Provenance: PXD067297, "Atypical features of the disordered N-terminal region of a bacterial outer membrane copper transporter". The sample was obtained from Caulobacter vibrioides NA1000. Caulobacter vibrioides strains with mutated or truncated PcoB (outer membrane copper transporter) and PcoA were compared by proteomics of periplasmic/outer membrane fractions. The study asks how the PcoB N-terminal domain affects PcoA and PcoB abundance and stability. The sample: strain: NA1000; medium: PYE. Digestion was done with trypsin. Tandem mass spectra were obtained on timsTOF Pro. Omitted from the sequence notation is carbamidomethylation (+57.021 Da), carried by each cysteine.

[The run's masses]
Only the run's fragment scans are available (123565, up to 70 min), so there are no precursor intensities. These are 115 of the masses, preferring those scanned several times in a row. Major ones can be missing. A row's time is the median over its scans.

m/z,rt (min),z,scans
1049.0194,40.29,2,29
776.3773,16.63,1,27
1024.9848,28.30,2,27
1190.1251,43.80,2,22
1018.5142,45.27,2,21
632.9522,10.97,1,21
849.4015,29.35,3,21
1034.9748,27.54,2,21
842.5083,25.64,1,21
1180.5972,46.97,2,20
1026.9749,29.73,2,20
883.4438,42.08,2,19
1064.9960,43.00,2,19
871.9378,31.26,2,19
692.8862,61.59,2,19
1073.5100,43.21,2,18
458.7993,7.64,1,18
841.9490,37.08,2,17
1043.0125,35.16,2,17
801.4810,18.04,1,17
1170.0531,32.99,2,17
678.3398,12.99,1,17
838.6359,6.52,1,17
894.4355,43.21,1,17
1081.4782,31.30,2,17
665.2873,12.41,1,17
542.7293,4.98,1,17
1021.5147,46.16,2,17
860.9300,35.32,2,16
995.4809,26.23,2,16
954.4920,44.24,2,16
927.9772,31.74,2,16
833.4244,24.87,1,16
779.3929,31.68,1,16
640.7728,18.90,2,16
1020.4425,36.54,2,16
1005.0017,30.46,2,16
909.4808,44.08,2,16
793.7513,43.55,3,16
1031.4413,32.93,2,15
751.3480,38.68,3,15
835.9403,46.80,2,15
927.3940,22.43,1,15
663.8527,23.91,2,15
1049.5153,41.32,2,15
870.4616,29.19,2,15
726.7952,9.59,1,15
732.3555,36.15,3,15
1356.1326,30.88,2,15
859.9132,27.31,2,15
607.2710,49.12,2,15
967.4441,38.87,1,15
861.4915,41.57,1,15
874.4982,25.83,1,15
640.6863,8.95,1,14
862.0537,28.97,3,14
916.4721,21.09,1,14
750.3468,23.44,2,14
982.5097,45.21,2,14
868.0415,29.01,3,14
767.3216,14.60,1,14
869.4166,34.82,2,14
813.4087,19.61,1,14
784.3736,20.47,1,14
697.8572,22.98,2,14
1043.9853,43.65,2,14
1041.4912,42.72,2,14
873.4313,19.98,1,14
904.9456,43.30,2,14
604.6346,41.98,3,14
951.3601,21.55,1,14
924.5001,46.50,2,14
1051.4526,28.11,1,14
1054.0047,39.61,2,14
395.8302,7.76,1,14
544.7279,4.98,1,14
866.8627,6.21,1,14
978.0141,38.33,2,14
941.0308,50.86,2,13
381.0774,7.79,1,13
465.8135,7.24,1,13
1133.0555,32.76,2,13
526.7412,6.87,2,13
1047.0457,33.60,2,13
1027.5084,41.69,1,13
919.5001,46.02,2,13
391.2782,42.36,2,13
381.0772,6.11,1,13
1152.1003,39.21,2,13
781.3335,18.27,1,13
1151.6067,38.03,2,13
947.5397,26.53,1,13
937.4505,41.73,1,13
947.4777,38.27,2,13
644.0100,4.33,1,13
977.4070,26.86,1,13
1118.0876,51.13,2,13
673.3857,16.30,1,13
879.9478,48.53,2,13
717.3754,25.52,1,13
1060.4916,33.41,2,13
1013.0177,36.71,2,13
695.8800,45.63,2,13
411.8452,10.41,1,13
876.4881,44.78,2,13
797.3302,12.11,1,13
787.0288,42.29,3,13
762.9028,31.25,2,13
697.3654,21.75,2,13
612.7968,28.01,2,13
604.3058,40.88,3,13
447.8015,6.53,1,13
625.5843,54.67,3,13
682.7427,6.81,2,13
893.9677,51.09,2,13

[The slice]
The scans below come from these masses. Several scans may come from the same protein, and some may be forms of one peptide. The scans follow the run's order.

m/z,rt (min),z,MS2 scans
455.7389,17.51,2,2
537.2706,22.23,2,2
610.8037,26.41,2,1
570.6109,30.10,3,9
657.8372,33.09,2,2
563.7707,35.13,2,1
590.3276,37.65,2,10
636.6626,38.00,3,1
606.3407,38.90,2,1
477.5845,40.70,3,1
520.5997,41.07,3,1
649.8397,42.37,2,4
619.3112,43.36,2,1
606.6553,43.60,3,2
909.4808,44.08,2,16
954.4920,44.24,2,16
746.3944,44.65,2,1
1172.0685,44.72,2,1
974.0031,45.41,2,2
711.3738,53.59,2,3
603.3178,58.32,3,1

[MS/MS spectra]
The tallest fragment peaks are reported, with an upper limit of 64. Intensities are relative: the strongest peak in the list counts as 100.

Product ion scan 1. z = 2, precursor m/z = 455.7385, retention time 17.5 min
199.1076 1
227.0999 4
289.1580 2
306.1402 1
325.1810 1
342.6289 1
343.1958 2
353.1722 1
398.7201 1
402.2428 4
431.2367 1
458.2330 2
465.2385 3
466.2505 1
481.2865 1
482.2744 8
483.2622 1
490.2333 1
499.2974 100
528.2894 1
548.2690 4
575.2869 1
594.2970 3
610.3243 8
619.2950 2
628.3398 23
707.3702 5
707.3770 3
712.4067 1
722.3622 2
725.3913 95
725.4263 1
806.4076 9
Peaks accounted for:
199.1076: int. PE-CO
227.0999: int. PE
289.1580: y2
398.7201: y7^2
402.2428: y3
481.2865: y4-H2O
482.2744: y4-NH3
499.2974: y4
610.3243: y5-H2O
628.3398: y5
707.3770: y6-H2O
725.3913: y6
Best match: NAPEPLNR, 99%
Source protein: SapC surface layer protein (CCNA_00215, A0A0H3C4Q7)

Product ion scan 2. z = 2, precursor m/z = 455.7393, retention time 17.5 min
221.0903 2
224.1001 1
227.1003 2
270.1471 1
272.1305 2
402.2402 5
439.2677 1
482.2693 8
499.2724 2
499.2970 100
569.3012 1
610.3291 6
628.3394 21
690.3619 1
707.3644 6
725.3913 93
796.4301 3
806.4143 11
The same precursor as scan 1 and at about the same time. Recurring here: scan 1's y3, y4, y5 and y6.
Peaks accounted for:
227.1003: int. PE
402.2402: y3
482.2693: y4-NH3
499.2970: y4
610.3291: y5-H2O
628.3394: y5
725.3913: y6
796.4301: y7
Best match: NAPEPLNR, 99%
Source protein: SapC surface layer protein (CCNA_00215, A0A0H3C4Q7)

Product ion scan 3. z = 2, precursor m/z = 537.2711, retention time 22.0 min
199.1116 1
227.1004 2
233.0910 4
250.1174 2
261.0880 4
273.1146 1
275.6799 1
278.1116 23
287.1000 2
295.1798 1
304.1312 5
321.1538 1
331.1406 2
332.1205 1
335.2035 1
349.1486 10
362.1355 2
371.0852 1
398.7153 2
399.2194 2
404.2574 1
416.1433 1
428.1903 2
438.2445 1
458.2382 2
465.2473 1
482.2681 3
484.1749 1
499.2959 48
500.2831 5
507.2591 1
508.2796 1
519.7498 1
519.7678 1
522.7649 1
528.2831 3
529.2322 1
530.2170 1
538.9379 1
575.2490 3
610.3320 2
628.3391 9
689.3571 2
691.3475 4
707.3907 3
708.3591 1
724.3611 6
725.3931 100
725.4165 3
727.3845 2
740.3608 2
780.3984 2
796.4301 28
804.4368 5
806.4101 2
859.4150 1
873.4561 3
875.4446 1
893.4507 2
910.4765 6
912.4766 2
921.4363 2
Relative to scan 2, the neutral mass is about 163.06 Da heavier. Shared peaks include that scan's y4, y5, y6 and y7.
Peaks accounted for:
227.1004: int. PE
250.1174: a2
261.0880: b2-NH3
278.1116: b2
321.1538: a3
331.1406: b3-H2O
332.1205: b3-NH3
349.1486: b3
398.7153: y7^2
399.2194: y7^2 isotope
428.1903: b4-H2O
482.2681: y4-NH3
499.2959: y4
575.2490: b5
610.3320: y5-H2O
628.3391: y5
707.3907: y6-H2O
708.3591: y6-NH3
725.3931: y6
796.4301: y7
893.4507: y8-NH3
910.4765: y8
Best match: YNAPEPLNR, 99%
Source protein: SapC surface layer protein (CCNA_00215, A0A0H3C4Q7)

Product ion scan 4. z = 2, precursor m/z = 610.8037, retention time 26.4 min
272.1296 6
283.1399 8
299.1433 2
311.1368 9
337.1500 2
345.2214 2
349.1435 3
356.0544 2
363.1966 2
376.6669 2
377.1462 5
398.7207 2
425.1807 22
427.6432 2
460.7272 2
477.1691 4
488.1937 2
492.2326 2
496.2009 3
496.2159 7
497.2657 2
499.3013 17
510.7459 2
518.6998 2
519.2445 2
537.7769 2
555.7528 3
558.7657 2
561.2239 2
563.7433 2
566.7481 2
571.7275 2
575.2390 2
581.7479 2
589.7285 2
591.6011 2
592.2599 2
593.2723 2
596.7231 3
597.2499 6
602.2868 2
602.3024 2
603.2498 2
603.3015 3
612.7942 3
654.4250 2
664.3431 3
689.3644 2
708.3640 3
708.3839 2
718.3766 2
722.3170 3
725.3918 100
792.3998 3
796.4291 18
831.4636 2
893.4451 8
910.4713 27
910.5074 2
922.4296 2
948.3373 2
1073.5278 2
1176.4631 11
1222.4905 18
Compared with scan 3, this peptide measures about 147.07 Da heavier. Recurring here: that scan's y4, y6, y7, y7^2 and y8. Moved by the same mass: scan 3's b2 to 425.1807 (b3 here), b3 to 496.2159 (b4 here), b5 to 722.3170 (b6 here).
Peaks accounted for:
283.1399: a2
311.1368: b2
363.1966: y6^2
398.7207: y7^2
425.1807: b3
496.2159: b4
499.3013: y4
593.2723: b5
602.2868: precursor-NH3^2
708.3640: y6-NH3
722.3170: b6
725.3918: y6
796.4291: y7
893.4451: y8-NH3
910.4713: y8
1073.5278: y9
Best match: FYNAPEPLNR, 99%
Source protein: SapC surface layer protein (CCNA_00215, A0A0H3C4Q7)

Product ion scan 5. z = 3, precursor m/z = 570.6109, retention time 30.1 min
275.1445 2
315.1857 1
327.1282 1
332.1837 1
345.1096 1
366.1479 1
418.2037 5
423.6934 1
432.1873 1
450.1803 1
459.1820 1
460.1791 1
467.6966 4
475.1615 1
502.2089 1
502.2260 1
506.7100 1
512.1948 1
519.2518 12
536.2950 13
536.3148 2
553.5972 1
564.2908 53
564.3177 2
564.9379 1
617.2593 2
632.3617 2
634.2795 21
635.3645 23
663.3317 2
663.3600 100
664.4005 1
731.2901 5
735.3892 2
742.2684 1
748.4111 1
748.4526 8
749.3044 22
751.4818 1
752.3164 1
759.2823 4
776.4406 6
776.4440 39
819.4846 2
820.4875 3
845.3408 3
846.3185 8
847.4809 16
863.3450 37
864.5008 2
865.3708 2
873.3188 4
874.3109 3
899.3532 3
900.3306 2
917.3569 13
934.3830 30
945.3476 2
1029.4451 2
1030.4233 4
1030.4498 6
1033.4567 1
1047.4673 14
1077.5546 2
Peaks accounted for:
332.1837: b5^2
366.1479: y6-H2O^2
418.2037: y3
459.1820: y8-NH3^2
467.6966: y8^2
502.2260: y4-NH3
519.2518: y4
536.2950: a4
564.2908: b4
564.9379: precursor-NH3^3
634.2795: y5
635.3645: a5
663.3600: b5
731.2901: y6-H2O
748.4526: a6
749.3044: y6
776.4440: b6
819.4846: a7
845.3408: y7-H2O
846.3185: y7-NH3
847.4809: b7
863.3450: y7
917.3569: y8-NH3
934.3830: y8
1030.4498: y9-NH3
1047.4673: y9
Best match: RYPFVLANDDTQDR, 99%
Source protein: SapC surface layer protein (CCNA_00215, A0A0H3C4Q7)

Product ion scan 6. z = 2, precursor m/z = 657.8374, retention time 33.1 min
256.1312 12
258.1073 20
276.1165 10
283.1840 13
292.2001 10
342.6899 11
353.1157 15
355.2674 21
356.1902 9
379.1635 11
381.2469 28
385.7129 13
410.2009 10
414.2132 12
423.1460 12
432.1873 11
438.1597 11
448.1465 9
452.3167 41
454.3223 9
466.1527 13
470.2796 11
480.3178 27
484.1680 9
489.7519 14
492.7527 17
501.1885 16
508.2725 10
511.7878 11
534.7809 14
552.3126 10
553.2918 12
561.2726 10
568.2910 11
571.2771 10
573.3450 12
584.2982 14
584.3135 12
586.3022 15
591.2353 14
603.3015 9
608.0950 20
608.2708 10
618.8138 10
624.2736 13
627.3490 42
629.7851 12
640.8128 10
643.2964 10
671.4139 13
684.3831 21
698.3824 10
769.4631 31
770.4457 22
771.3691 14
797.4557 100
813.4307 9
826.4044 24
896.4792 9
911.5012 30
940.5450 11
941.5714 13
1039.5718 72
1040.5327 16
Peaks accounted for:
258.1073: y2-H2O
276.1165: y2
292.2001: b3-H2O
356.1902: int. LNQ
381.2469: b4
432.1873: int. M(ox)GLN
480.3178: b5
501.1885: y4-NH3
627.3490: b6
684.3831: b7
769.4631: a8
797.4557: b8
911.5012: b9
1039.5718: b10
Best match: VPLAVM(ox)GLNQQE, 99%
Source protein: SapC surface layer protein (CCNA_00215, A0A0H3C4Q7)

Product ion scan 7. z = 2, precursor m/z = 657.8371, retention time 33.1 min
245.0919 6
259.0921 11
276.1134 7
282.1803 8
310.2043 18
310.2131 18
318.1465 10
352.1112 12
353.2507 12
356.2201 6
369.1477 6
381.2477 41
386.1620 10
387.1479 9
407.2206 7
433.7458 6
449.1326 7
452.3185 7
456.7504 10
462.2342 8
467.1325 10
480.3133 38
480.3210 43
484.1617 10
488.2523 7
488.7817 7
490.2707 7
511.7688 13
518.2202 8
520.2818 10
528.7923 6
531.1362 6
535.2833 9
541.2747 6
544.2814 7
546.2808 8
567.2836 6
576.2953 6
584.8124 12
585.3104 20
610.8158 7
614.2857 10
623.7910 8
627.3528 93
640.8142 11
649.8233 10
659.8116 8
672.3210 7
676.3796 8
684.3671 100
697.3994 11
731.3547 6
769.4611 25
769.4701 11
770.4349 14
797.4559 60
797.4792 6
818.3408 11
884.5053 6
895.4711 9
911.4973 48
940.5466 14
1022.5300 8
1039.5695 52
Same precursor as scan 6 and at about the same time. Shared peaks include that scan's b4, b5, b6, b7, b8, b9 and b10.
Peaks accounted for:
259.0921: y2-NH3
282.1803: int. PLA
310.2131: b3
318.1465: int. AVM(ox)
381.2477: b4
386.1620: y3-H2O
387.1479: y3-NH3
480.3210: b5
518.2202: y4
614.2857: y5-NH3
627.3528: b6
684.3671: b7
769.4611: a8
797.4559: b8
818.3408: y7-NH3
911.4973: b9
1022.5300: b10-NH3
1039.5695: b10
Best match: VPLAVM(ox)GLNQQE, 98%
Source protein: SapC surface layer protein (CCNA_00215, A0A0H3C4Q7)

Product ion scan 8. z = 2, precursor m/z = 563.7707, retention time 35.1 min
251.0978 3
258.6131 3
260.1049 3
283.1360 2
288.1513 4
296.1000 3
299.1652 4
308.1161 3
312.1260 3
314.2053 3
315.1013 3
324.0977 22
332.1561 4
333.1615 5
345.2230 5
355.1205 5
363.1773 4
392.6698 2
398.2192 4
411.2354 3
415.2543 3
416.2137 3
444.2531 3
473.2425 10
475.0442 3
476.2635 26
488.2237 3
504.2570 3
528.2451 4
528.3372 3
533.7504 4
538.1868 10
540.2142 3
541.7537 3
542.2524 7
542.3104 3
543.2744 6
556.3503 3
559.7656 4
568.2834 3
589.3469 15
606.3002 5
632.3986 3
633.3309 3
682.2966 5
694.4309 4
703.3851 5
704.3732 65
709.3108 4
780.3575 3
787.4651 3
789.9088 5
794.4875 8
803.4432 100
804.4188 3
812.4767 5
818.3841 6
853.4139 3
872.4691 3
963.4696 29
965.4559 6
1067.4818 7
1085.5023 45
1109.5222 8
Peaks accounted for:
260.1049: int. CV
324.0977: b2
345.2230: y3
476.2635: y4
589.3469: y5
704.3732: y6
803.4432: y7
963.4696: y8
Best match: YCVDIMAVR, 99%
Source protein: Chemotaxis protein CheW (cheW, O87715)

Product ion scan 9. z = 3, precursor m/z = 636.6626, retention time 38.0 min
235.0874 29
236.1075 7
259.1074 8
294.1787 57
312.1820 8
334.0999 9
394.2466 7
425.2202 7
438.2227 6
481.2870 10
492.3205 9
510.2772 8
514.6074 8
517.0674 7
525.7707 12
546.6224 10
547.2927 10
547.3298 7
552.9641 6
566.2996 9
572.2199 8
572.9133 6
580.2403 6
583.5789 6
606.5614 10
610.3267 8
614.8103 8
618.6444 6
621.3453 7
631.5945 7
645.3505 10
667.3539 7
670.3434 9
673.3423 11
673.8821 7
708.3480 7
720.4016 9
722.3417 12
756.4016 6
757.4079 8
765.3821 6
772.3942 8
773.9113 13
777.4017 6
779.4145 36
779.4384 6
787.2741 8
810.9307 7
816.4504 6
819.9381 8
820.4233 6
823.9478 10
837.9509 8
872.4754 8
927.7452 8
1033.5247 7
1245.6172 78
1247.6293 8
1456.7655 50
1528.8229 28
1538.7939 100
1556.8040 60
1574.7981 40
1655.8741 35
Peaks accounted for:
645.3505: y6
722.3417: b6
779.4145: b16-NH3^2
1245.6172: b13-H2O
1456.7655: b15-NH3
1556.8040: b16-H2O
1574.7981: b16
1655.8741: b17-H2O
Best match: DKPYAFAAAGTAVPLTVSE, 35%
Source protein: SapC surface layer protein (CCNA_00215, A0A0H3C4Q7), if the peptide is right

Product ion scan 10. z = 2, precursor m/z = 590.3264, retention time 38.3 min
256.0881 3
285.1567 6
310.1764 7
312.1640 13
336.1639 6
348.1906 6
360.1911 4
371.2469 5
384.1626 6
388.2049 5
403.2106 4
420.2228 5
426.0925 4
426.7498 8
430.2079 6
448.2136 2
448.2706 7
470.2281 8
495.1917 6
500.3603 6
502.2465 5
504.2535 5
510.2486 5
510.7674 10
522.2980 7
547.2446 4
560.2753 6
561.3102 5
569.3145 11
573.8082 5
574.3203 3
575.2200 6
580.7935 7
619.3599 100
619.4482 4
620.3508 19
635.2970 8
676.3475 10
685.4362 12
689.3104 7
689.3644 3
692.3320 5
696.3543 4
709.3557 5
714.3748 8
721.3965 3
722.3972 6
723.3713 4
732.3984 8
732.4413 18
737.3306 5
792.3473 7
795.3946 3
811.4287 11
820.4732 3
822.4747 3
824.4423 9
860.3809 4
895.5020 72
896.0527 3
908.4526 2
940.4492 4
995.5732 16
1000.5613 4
Peaks accounted for:
285.1567: b3
310.1764: y5^2
348.1906: int. AYI
420.2228: a4
430.2079: b4-H2O
448.2136: b4
522.2980: y4
561.3102: b5
619.3599: y5
732.4413: y6
895.5020: y7
Best match: ANVYIPAYIR, 45%
Source protein: SapC surface layer protein (CCNA_00215, A0A0H3C4Q7), if the peptide is right

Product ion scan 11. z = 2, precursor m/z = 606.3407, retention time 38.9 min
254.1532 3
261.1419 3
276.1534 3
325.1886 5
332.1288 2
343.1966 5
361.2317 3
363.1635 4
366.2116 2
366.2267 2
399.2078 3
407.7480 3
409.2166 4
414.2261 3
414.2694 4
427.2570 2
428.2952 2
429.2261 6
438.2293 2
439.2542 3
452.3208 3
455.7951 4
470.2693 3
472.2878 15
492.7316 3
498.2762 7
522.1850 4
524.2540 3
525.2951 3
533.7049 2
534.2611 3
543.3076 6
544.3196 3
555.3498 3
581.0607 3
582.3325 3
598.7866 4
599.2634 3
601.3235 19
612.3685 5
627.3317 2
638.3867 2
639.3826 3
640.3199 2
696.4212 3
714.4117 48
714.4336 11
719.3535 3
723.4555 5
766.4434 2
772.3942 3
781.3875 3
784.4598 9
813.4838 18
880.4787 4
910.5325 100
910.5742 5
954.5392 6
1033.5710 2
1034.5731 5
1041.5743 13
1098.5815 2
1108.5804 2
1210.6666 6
Peaks accounted for:
399.2078: b4
439.2542: int. PVIE
472.2878: y4
498.2762: b5
601.3235: y5
714.4117: y6
813.4838: y7
910.5325: y8
1041.5743: y9
1098.5815: y10
Best match: LGMPVIEPTVR, 99%
Source protein: Chemotaxis protein CheW (cheW, O87715)

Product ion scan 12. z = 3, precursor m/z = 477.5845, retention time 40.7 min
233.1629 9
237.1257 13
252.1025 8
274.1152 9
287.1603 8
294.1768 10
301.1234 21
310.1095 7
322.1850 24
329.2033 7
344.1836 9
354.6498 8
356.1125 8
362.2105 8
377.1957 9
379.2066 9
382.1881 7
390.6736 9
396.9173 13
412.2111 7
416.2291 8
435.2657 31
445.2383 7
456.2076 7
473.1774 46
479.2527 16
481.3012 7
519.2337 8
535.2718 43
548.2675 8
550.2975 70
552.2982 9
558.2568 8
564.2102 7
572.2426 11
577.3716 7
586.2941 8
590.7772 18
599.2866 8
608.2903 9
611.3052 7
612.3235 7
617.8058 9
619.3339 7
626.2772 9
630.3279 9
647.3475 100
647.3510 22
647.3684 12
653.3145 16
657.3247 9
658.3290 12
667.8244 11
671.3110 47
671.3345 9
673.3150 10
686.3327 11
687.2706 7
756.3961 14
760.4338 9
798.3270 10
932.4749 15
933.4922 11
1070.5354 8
Peaks accounted for:
322.1850: y2
362.2105: b3
435.2657: y3
473.1774: int. YHGD
535.2718: y9^2
550.2975: y4
608.2903: y10-NH3^2
630.3279: y5-NH3
647.3510: y5
653.3145: b6-H2O
657.3247: y11-H2O^2
671.3110: b6
760.4338: y6
932.4749: y8
Best match: VVYHGDLPDLFR, 99%
Source protein: Cytochrome c-type biogenesis protein CcmE (ccmE, B8H1L5)

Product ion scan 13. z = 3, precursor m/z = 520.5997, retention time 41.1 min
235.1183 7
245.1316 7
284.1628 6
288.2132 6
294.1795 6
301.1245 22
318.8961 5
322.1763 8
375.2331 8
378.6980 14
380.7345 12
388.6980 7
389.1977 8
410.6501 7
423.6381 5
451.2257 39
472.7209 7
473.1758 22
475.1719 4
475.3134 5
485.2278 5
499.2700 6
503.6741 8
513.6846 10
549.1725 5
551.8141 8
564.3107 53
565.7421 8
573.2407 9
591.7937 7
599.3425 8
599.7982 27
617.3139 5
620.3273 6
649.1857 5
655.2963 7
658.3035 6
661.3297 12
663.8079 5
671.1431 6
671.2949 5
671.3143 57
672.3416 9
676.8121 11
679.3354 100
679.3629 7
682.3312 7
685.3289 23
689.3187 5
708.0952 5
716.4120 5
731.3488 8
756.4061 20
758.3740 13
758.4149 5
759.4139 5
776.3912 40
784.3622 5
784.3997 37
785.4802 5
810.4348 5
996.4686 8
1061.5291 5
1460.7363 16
Against scan 12, this peptide measures about 129.05 Da heavier. The peaks in common include that scan's b6. Shifted by that mass: scan 12's y2 to 451.2257 (y3 here), y3 to 564.3107 (y4 here), y4 to 679.3354 (y5 here), y5 to 776.3912 (y6 here), y8 to 1061.5291 (y9 here).
Peaks accounted for:
388.6980: y6^2
451.2257: y3
473.1758: int. YHGD
499.2700: b4
564.3107: y4
599.7982: y10^2
661.3297: y5-H2O
671.3143: b6
679.3354: y5
756.4061: a7
758.3740: y6-H2O
776.3912: y6
784.3997: b7
996.4686: b9
1061.5291: y9
1460.7363: y12
Best match: VVYHGDLPDLFRE, 99%
Source protein: Cytochrome c-type biogenesis protein CcmE (ccmE, B8H1L5)

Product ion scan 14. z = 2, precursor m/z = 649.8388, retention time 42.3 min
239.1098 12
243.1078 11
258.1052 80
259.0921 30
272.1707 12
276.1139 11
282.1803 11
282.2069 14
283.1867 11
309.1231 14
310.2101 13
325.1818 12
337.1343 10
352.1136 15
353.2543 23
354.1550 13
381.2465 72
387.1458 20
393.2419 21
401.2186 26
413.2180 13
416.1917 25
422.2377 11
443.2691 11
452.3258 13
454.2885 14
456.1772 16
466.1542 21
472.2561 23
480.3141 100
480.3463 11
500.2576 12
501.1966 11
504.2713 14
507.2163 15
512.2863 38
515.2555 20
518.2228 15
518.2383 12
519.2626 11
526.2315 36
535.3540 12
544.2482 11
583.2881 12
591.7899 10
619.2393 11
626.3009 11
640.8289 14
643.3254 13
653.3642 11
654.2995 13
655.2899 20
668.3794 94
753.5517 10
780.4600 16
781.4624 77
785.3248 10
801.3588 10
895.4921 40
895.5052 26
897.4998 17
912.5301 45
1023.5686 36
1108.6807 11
Against scan 7, the neutral mass is about 16.00 Da lighter. Shared peaks include that scan's b3, b4, b5 and y4. Shifted by that mass: scan 7's b7 to 668.3794, b8 to 781.4624, b9 to 895.5052, b10 to 1023.5686.
Peaks accounted for:
243.1078: int. NQ
258.1052: y2-H2O
259.0921: y2-NH3
276.1139: y2
282.1803: int. PLA
310.2101: b3
353.2543: a4
381.2465: b4
387.1458: y3-NH3
401.2186: int. VMGL
452.3258: a5
480.3141: b5
501.1966: y4-NH3
512.2863: int. PLAVM
518.2228: y4
640.8289: precursor-H2O^2
668.3794: b7
781.4624: b8
801.3588: y7-H2O
895.5052: b9
1023.5686: b10
Best match: VPLAVMGLNQQE, 99%
Source protein: SapC surface layer protein (CCNA_00215, A0A0H3C4Q7)

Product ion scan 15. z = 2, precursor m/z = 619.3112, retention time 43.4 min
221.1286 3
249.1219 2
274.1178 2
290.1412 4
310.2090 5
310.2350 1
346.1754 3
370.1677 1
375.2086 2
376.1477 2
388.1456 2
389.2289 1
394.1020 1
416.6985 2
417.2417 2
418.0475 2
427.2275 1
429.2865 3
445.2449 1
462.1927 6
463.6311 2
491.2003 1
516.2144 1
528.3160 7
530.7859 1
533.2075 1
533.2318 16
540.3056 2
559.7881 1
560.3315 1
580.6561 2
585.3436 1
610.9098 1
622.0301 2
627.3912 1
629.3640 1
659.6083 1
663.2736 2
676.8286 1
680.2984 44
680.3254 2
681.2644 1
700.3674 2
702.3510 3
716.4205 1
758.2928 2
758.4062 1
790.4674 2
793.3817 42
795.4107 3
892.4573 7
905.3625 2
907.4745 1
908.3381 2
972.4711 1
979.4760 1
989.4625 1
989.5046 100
Peaks accounted for:
221.1286: a2
249.1219: b2
290.1412: y2
310.2090: int. PVI
346.1754: b3
388.1456: y3-NH3
427.2275: b4-H2O
445.2449: b4
462.1927: y4
528.3160: int. PVIFA
533.2318: y5
559.7881: y10-H2O^2
663.2736: y6-NH3
680.2984: y6
793.3817: y7
892.4573: y8
972.4711: y9-NH3
989.5046: y9
Best match: TFPVIFAGDDR, 99%
Source protein: SapC surface layer protein (CCNA_00215, A0A0H3C4Q7)

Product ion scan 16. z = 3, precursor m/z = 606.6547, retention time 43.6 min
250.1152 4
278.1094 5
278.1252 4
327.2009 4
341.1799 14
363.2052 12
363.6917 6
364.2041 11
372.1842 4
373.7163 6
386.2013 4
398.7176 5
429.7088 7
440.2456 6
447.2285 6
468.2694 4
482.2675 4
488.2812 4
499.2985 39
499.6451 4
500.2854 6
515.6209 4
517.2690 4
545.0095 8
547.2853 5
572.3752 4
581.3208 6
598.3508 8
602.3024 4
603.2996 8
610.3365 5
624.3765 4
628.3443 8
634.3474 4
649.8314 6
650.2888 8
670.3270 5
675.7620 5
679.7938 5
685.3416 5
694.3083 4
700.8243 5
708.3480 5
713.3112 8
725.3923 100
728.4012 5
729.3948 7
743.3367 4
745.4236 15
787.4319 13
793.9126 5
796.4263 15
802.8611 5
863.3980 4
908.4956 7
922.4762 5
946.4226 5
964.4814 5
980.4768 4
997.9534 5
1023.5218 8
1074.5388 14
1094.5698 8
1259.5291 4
Relative to scan 4, the neutral mass is about 597.35 Da heavier. The peaks in common include scan 4's y4, y6, y6^2, y7 and y7^2. Shifted by that mass: scan 4's b2 to 908.4956 (b8 here).
Peaks accounted for:
327.2009: int. NVL
363.2052: y6^2
372.1842: int. TGNV
386.2013: b4
398.7176: y7^2
447.2285: y8-NH3^2
482.2675: y4-NH3
499.2985: y4
581.3208: b6-NH3
598.3508: b6
602.3024: y10-NH3^2
610.3365: y5-H2O
628.3443: y5
725.3923: y6
728.4012: b7-NH3
745.4236: b7
793.9126: y14-NH3^2
796.4263: y7
908.4956: b8
Best match: ITGNVLFYNAPEPLNR, 99%
Source protein: SapC surface layer protein (CCNA_00215, A0A0H3C4Q7)

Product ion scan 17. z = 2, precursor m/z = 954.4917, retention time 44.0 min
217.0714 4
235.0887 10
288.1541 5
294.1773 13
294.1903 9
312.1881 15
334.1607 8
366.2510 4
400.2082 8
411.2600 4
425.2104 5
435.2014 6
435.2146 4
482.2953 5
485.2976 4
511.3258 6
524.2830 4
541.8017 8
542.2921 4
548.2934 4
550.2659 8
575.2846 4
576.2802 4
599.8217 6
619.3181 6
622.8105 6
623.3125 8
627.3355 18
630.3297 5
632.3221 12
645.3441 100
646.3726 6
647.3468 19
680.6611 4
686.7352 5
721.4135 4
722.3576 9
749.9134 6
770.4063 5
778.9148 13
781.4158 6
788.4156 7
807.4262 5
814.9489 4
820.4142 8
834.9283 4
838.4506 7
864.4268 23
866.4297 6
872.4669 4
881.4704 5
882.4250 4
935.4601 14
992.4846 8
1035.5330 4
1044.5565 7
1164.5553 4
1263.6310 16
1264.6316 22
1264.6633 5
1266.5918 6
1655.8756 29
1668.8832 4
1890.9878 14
Peaks accounted for:
235.0887: y2
288.1541: int. TVS
334.1607: y3
411.2600: int. VPLT
435.2146: y4
548.2934: y5
550.2659: int. PYAFA
575.2846: b5
623.3125: b13-H2O^2
627.3355: y6-H2O
632.3221: b13^2
645.3441: y6
722.3576: b6
778.9148: b16-H2O^2
864.4268: b8
935.4601: b9
992.4846: b10
1044.5565: y11
1164.5553: b12
1263.6310: b13
1264.6316: b13 isotope
1655.8756: b17-H2O
Best match: DKPYAFAAAGTAVPLTVSE, 99%
Source protein: SapC surface layer protein (CCNA_00215, A0A0H3C4Q7)

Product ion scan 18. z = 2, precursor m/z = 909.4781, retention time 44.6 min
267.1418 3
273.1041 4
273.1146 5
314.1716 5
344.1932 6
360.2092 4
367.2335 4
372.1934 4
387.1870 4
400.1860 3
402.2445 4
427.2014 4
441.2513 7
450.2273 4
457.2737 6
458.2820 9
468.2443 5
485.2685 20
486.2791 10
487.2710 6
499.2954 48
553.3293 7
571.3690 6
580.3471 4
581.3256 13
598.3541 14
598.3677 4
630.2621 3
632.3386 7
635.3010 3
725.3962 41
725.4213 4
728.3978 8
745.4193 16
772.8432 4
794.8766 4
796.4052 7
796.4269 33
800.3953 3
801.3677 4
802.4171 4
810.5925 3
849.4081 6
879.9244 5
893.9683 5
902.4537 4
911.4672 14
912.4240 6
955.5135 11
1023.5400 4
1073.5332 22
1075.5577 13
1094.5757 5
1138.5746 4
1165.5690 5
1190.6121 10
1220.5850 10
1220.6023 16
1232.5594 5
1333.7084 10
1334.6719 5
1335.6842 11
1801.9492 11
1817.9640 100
Same neutral mass as scan 16, in a different charge state. Recurring here: scan 16's b6, b7, y4, y6 and y7.
Peaks accounted for:
402.2445: y3
457.2737: a5
468.2443: b5-NH3
485.2685: b5
499.2954: y4
580.3471: b6-H2O
581.3256: b6-NH3
598.3541: b6
725.3962: y6
728.3978: b7-NH3
745.4193: b7
796.4269: y7
802.4171: y14^2
1073.5332: y9
1075.5577: b10-H2O
1190.6121: b11
1220.6023: y10
1333.7084: y11
Best match: ITGNVLFYNAPEPLNR, 99%
Source protein: SapC surface layer protein (CCNA_00215, A0A0H3C4Q7)

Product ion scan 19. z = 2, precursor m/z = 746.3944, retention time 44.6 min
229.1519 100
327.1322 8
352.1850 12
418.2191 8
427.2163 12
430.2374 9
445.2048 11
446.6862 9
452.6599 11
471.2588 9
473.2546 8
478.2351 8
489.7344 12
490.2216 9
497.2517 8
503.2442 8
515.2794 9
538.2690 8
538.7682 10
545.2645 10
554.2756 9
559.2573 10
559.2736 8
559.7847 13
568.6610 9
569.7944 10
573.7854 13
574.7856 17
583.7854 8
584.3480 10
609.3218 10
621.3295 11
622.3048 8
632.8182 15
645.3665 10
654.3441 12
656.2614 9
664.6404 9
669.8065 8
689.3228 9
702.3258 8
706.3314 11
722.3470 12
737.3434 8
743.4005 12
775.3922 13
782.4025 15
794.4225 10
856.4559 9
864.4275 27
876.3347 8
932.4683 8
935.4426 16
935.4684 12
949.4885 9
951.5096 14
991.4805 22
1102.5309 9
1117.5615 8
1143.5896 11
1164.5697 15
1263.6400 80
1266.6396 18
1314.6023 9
Against scan 17, the neutral mass is about 416.19 Da lighter. The peaks in common include that scan's b6, b8, b9, b12 and b13. Shifted by that mass: that scan's y6 to 229.1519 (y2 here).
Peaks accounted for:
229.1519: y2
538.2690: b11-H2O^2
538.7682: b11-H2O^2 isotope
573.7854: b12-H2O^2
722.3470: b6
775.3922: b7-H2O
864.4275: b8
935.4684: b9
1164.5697: b12
1263.6400: b13
Best match: DKPYAFAAAGTAVPL, 80%
Source protein: SapC surface layer protein (CCNA_00215, A0A0H3C4Q7), if the peptide is right

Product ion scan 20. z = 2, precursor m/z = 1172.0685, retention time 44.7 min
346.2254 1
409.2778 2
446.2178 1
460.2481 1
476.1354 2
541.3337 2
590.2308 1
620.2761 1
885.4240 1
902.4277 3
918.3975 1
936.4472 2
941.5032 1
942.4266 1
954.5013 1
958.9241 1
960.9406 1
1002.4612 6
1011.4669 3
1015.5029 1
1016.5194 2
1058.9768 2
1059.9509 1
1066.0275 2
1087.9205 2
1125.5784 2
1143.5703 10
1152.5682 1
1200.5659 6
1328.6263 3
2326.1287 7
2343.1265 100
Peaks accounted for:
409.2778: b4-H2O
460.2481: y4
541.3337: b5
620.2761: y5
902.4277: b8
958.9241: y17^2
1002.4612: y9
1015.5029: b9
1058.9768: y19^2
1143.5703: b10
1200.5659: y11
1328.6263: y12
2343.1265: precursor
Best match: ILSINDDMIQPTPDVACDAVR, 90%
Source protein: Chemotaxis protein CheW (cheW, O87715)

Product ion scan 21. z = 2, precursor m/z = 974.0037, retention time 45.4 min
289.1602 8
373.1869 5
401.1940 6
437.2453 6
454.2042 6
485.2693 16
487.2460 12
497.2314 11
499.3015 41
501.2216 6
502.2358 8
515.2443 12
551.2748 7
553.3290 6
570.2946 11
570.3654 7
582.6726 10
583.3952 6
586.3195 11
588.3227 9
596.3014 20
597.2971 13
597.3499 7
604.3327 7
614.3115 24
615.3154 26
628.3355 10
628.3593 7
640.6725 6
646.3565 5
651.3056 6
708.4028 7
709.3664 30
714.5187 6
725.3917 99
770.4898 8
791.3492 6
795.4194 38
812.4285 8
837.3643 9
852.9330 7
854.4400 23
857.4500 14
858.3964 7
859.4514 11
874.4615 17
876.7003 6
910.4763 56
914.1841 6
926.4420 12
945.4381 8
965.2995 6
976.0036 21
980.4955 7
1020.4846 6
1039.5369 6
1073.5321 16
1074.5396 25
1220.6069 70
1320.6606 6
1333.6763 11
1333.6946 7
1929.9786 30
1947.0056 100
Relative to scan 16, this peptide measures about 129.05 Da heavier. Recurring here: scan 16's y4, y5 and y6. Moved by the same mass: that scan's b4 to 515.2443 (b5 here), b7 to 874.4615 (b8 here).
Peaks accounted for:
289.1602: y2
487.2460: a5
497.2314: b5-H2O
499.3015: y4
515.2443: b5
586.3195: a6
596.3014: b6-H2O
614.3115: b6
628.3355: y5
725.3917: y6
852.9330: y15^2
857.4500: b8-NH3
874.4615: b8
910.4763: y8
1020.4846: b9-NH3
1073.5321: y9
1220.6069: y10
1333.6946: y11
Best match: EITGNVLFYNAPEPLNR, 99%
Source protein: SapC surface layer protein (CCNA_00215, A0A0H3C4Q7)

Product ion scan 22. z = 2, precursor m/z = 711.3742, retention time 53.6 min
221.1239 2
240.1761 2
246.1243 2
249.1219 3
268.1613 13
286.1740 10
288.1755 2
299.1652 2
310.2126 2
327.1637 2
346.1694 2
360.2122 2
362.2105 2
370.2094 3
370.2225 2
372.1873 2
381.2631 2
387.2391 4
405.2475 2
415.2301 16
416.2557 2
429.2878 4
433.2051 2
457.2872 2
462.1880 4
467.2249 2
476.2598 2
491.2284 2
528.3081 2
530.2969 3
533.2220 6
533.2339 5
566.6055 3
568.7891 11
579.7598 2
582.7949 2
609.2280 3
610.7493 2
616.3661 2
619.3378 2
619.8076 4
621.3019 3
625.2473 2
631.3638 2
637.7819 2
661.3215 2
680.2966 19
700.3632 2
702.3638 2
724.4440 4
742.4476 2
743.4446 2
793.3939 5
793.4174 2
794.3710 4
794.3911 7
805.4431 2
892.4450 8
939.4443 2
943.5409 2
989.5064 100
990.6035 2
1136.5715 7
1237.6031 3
Against scan 15, the neutral mass is about 184.13 Da heavier. Recurring here: that scan's y4, y5, y6, y7, y8 and y9. Moved by the same mass: that scan's b3 to 530.2969 (b5 here).
Peaks accounted for:
249.1219: int. TF
268.1613: b3-H2O
286.1740: b3
310.2126: int. PVI
415.2301: b4-H2O
462.1880: y4
530.2969: b5
533.2339: y5
568.7891: y10^2
680.2966: y6
702.3638: precursor-H2O^2
724.4440: b7-H2O
742.4476: b7
793.3939: y7
892.4450: y8
989.5064: y9
1136.5715: y10
1237.6031: y11
Best match: ALTFPVIFAGDDR, 99%
Source protein: SapC surface layer protein (CCNA_00215, A0A0H3C4Q7)

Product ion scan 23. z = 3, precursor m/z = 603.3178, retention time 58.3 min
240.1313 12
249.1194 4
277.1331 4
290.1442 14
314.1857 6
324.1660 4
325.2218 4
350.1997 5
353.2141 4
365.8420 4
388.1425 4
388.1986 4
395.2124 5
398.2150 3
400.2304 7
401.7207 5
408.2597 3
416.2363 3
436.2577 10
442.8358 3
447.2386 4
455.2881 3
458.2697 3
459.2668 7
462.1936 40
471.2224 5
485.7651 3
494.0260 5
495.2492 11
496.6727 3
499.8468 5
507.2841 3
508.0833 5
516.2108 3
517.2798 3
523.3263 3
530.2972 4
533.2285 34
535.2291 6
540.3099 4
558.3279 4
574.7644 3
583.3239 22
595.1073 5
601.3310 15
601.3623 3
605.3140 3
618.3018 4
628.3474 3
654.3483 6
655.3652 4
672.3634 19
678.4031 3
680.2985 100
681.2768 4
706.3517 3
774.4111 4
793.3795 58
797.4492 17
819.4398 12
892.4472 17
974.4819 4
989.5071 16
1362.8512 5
Against scan 22, the neutral mass is about 386.20 Da heavier. Recurring here: scan 22's y4, y5, y6, y7, y8 and y9. Shifted by that mass: that scan's b3 to 672.3634 (b7 here).
Peaks accounted for:
240.1313: int. APA
290.1442: y2
353.2141: int. PAAL
388.1425: y3-NH3
462.1936: y4
495.2492: y9^2
516.2108: y5-NH3
533.2285: y5
601.3310: int. PAALTF
654.3483: b7-H2O
672.3634: b7
680.2985: y6
793.3795: y7
819.4398: b8
892.4472: y8
989.5071: y9
Best match: FAPAALTFPVIFAGDDR, 99%
Source protein: SapC surface layer protein (CCNA_00215, A0A0H3C4Q7)

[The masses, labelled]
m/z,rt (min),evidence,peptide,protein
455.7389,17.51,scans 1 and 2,NAPEPLNR,SapC surface layer protein (A0A0H3C4Q7)
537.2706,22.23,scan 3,YNAPEPLNR,SapC surface layer protein (A0A0H3C4Q7)
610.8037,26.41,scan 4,FYNAPEPLNR,SapC surface layer protein (A0A0H3C4Q7)
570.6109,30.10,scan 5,RYPFVLANDDTQDR,SapC surface layer protein (A0A0H3C4Q7)
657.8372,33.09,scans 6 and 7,VPLAVM(ox)GLNQQE,SapC surface layer protein (A0A0H3C4Q7)
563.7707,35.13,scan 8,YCVDIMAVR,cheW
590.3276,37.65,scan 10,ANVYIPAYIR (only a guess),"SapC surface layer protein (A0A0H3C4Q7), if the peptide is right"
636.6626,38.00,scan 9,DKPYAFAAAGTAVPLTVSE (only a guess),"SapC surface layer protein (A0A0H3C4Q7), if the peptide is right"
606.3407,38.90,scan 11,LGMPVIEPTVR,cheW
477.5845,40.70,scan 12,VVYHGDLPDLFR,ccmE
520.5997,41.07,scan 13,VVYHGDLPDLFRE,ccmE
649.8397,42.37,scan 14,VPLAVMGLNQQE,SapC surface layer protein (A0A0H3C4Q7)
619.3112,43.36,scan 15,TFPVIFAGDDR,SapC surface layer protein (A0A0H3C4Q7)
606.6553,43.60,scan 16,ITGNVLFYNAPEPLNR,SapC surface layer protein (A0A0H3C4Q7)
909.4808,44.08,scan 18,ITGNVLFYNAPEPLNR,SapC surface layer protein (A0A0H3C4Q7)
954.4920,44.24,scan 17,DKPYAFAAAGTAVPLTVSE,SapC surface layer protein (A0A0H3C4Q7)
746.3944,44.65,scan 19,DKPYAFAAAGTAVPL (uncertain),"SapC surface layer protein (A0A0H3C4Q7), if the peptide is right"
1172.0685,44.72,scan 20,ILSINDDMIQPTPDVACDAVR,cheW
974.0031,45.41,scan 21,EITGNVLFYNAPEPLNR,SapC surface layer protein (A0A0H3C4Q7)
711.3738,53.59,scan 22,ALTFPVIFAGDDR,SapC surface layer protein (A0A0H3C4Q7)
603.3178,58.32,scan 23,FAPAALTFPVIFAGDDR,SapC surface layer protein (A0A0H3C4Q7)

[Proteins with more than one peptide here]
- Scans 1, 2, 3, 4, 5, 6, 7, 14, 15, 16, 17, 18, 21, 22 and 23: 11 peptides of SapC surface layer protein (CCNA_00215, A0A0H3C4Q7). These scans cover residues 9-25, 37-84 and 106-119 of its 262 residues. Scans 9, 10 and 19 may belong here too.
- Scans 8, 11 and 20: 3 peptides of Chemotaxis protein CheW (cheW, O87715). These scans cover residues 25-33, 71-81 and 104-124 of its 155 residues.
- Scans 12 and 13: 2 peptides of Cytochrome c-type biogenesis protein CcmE (ccmE, B8H1L5). These scans cover residues 91-103 of its 162 residues.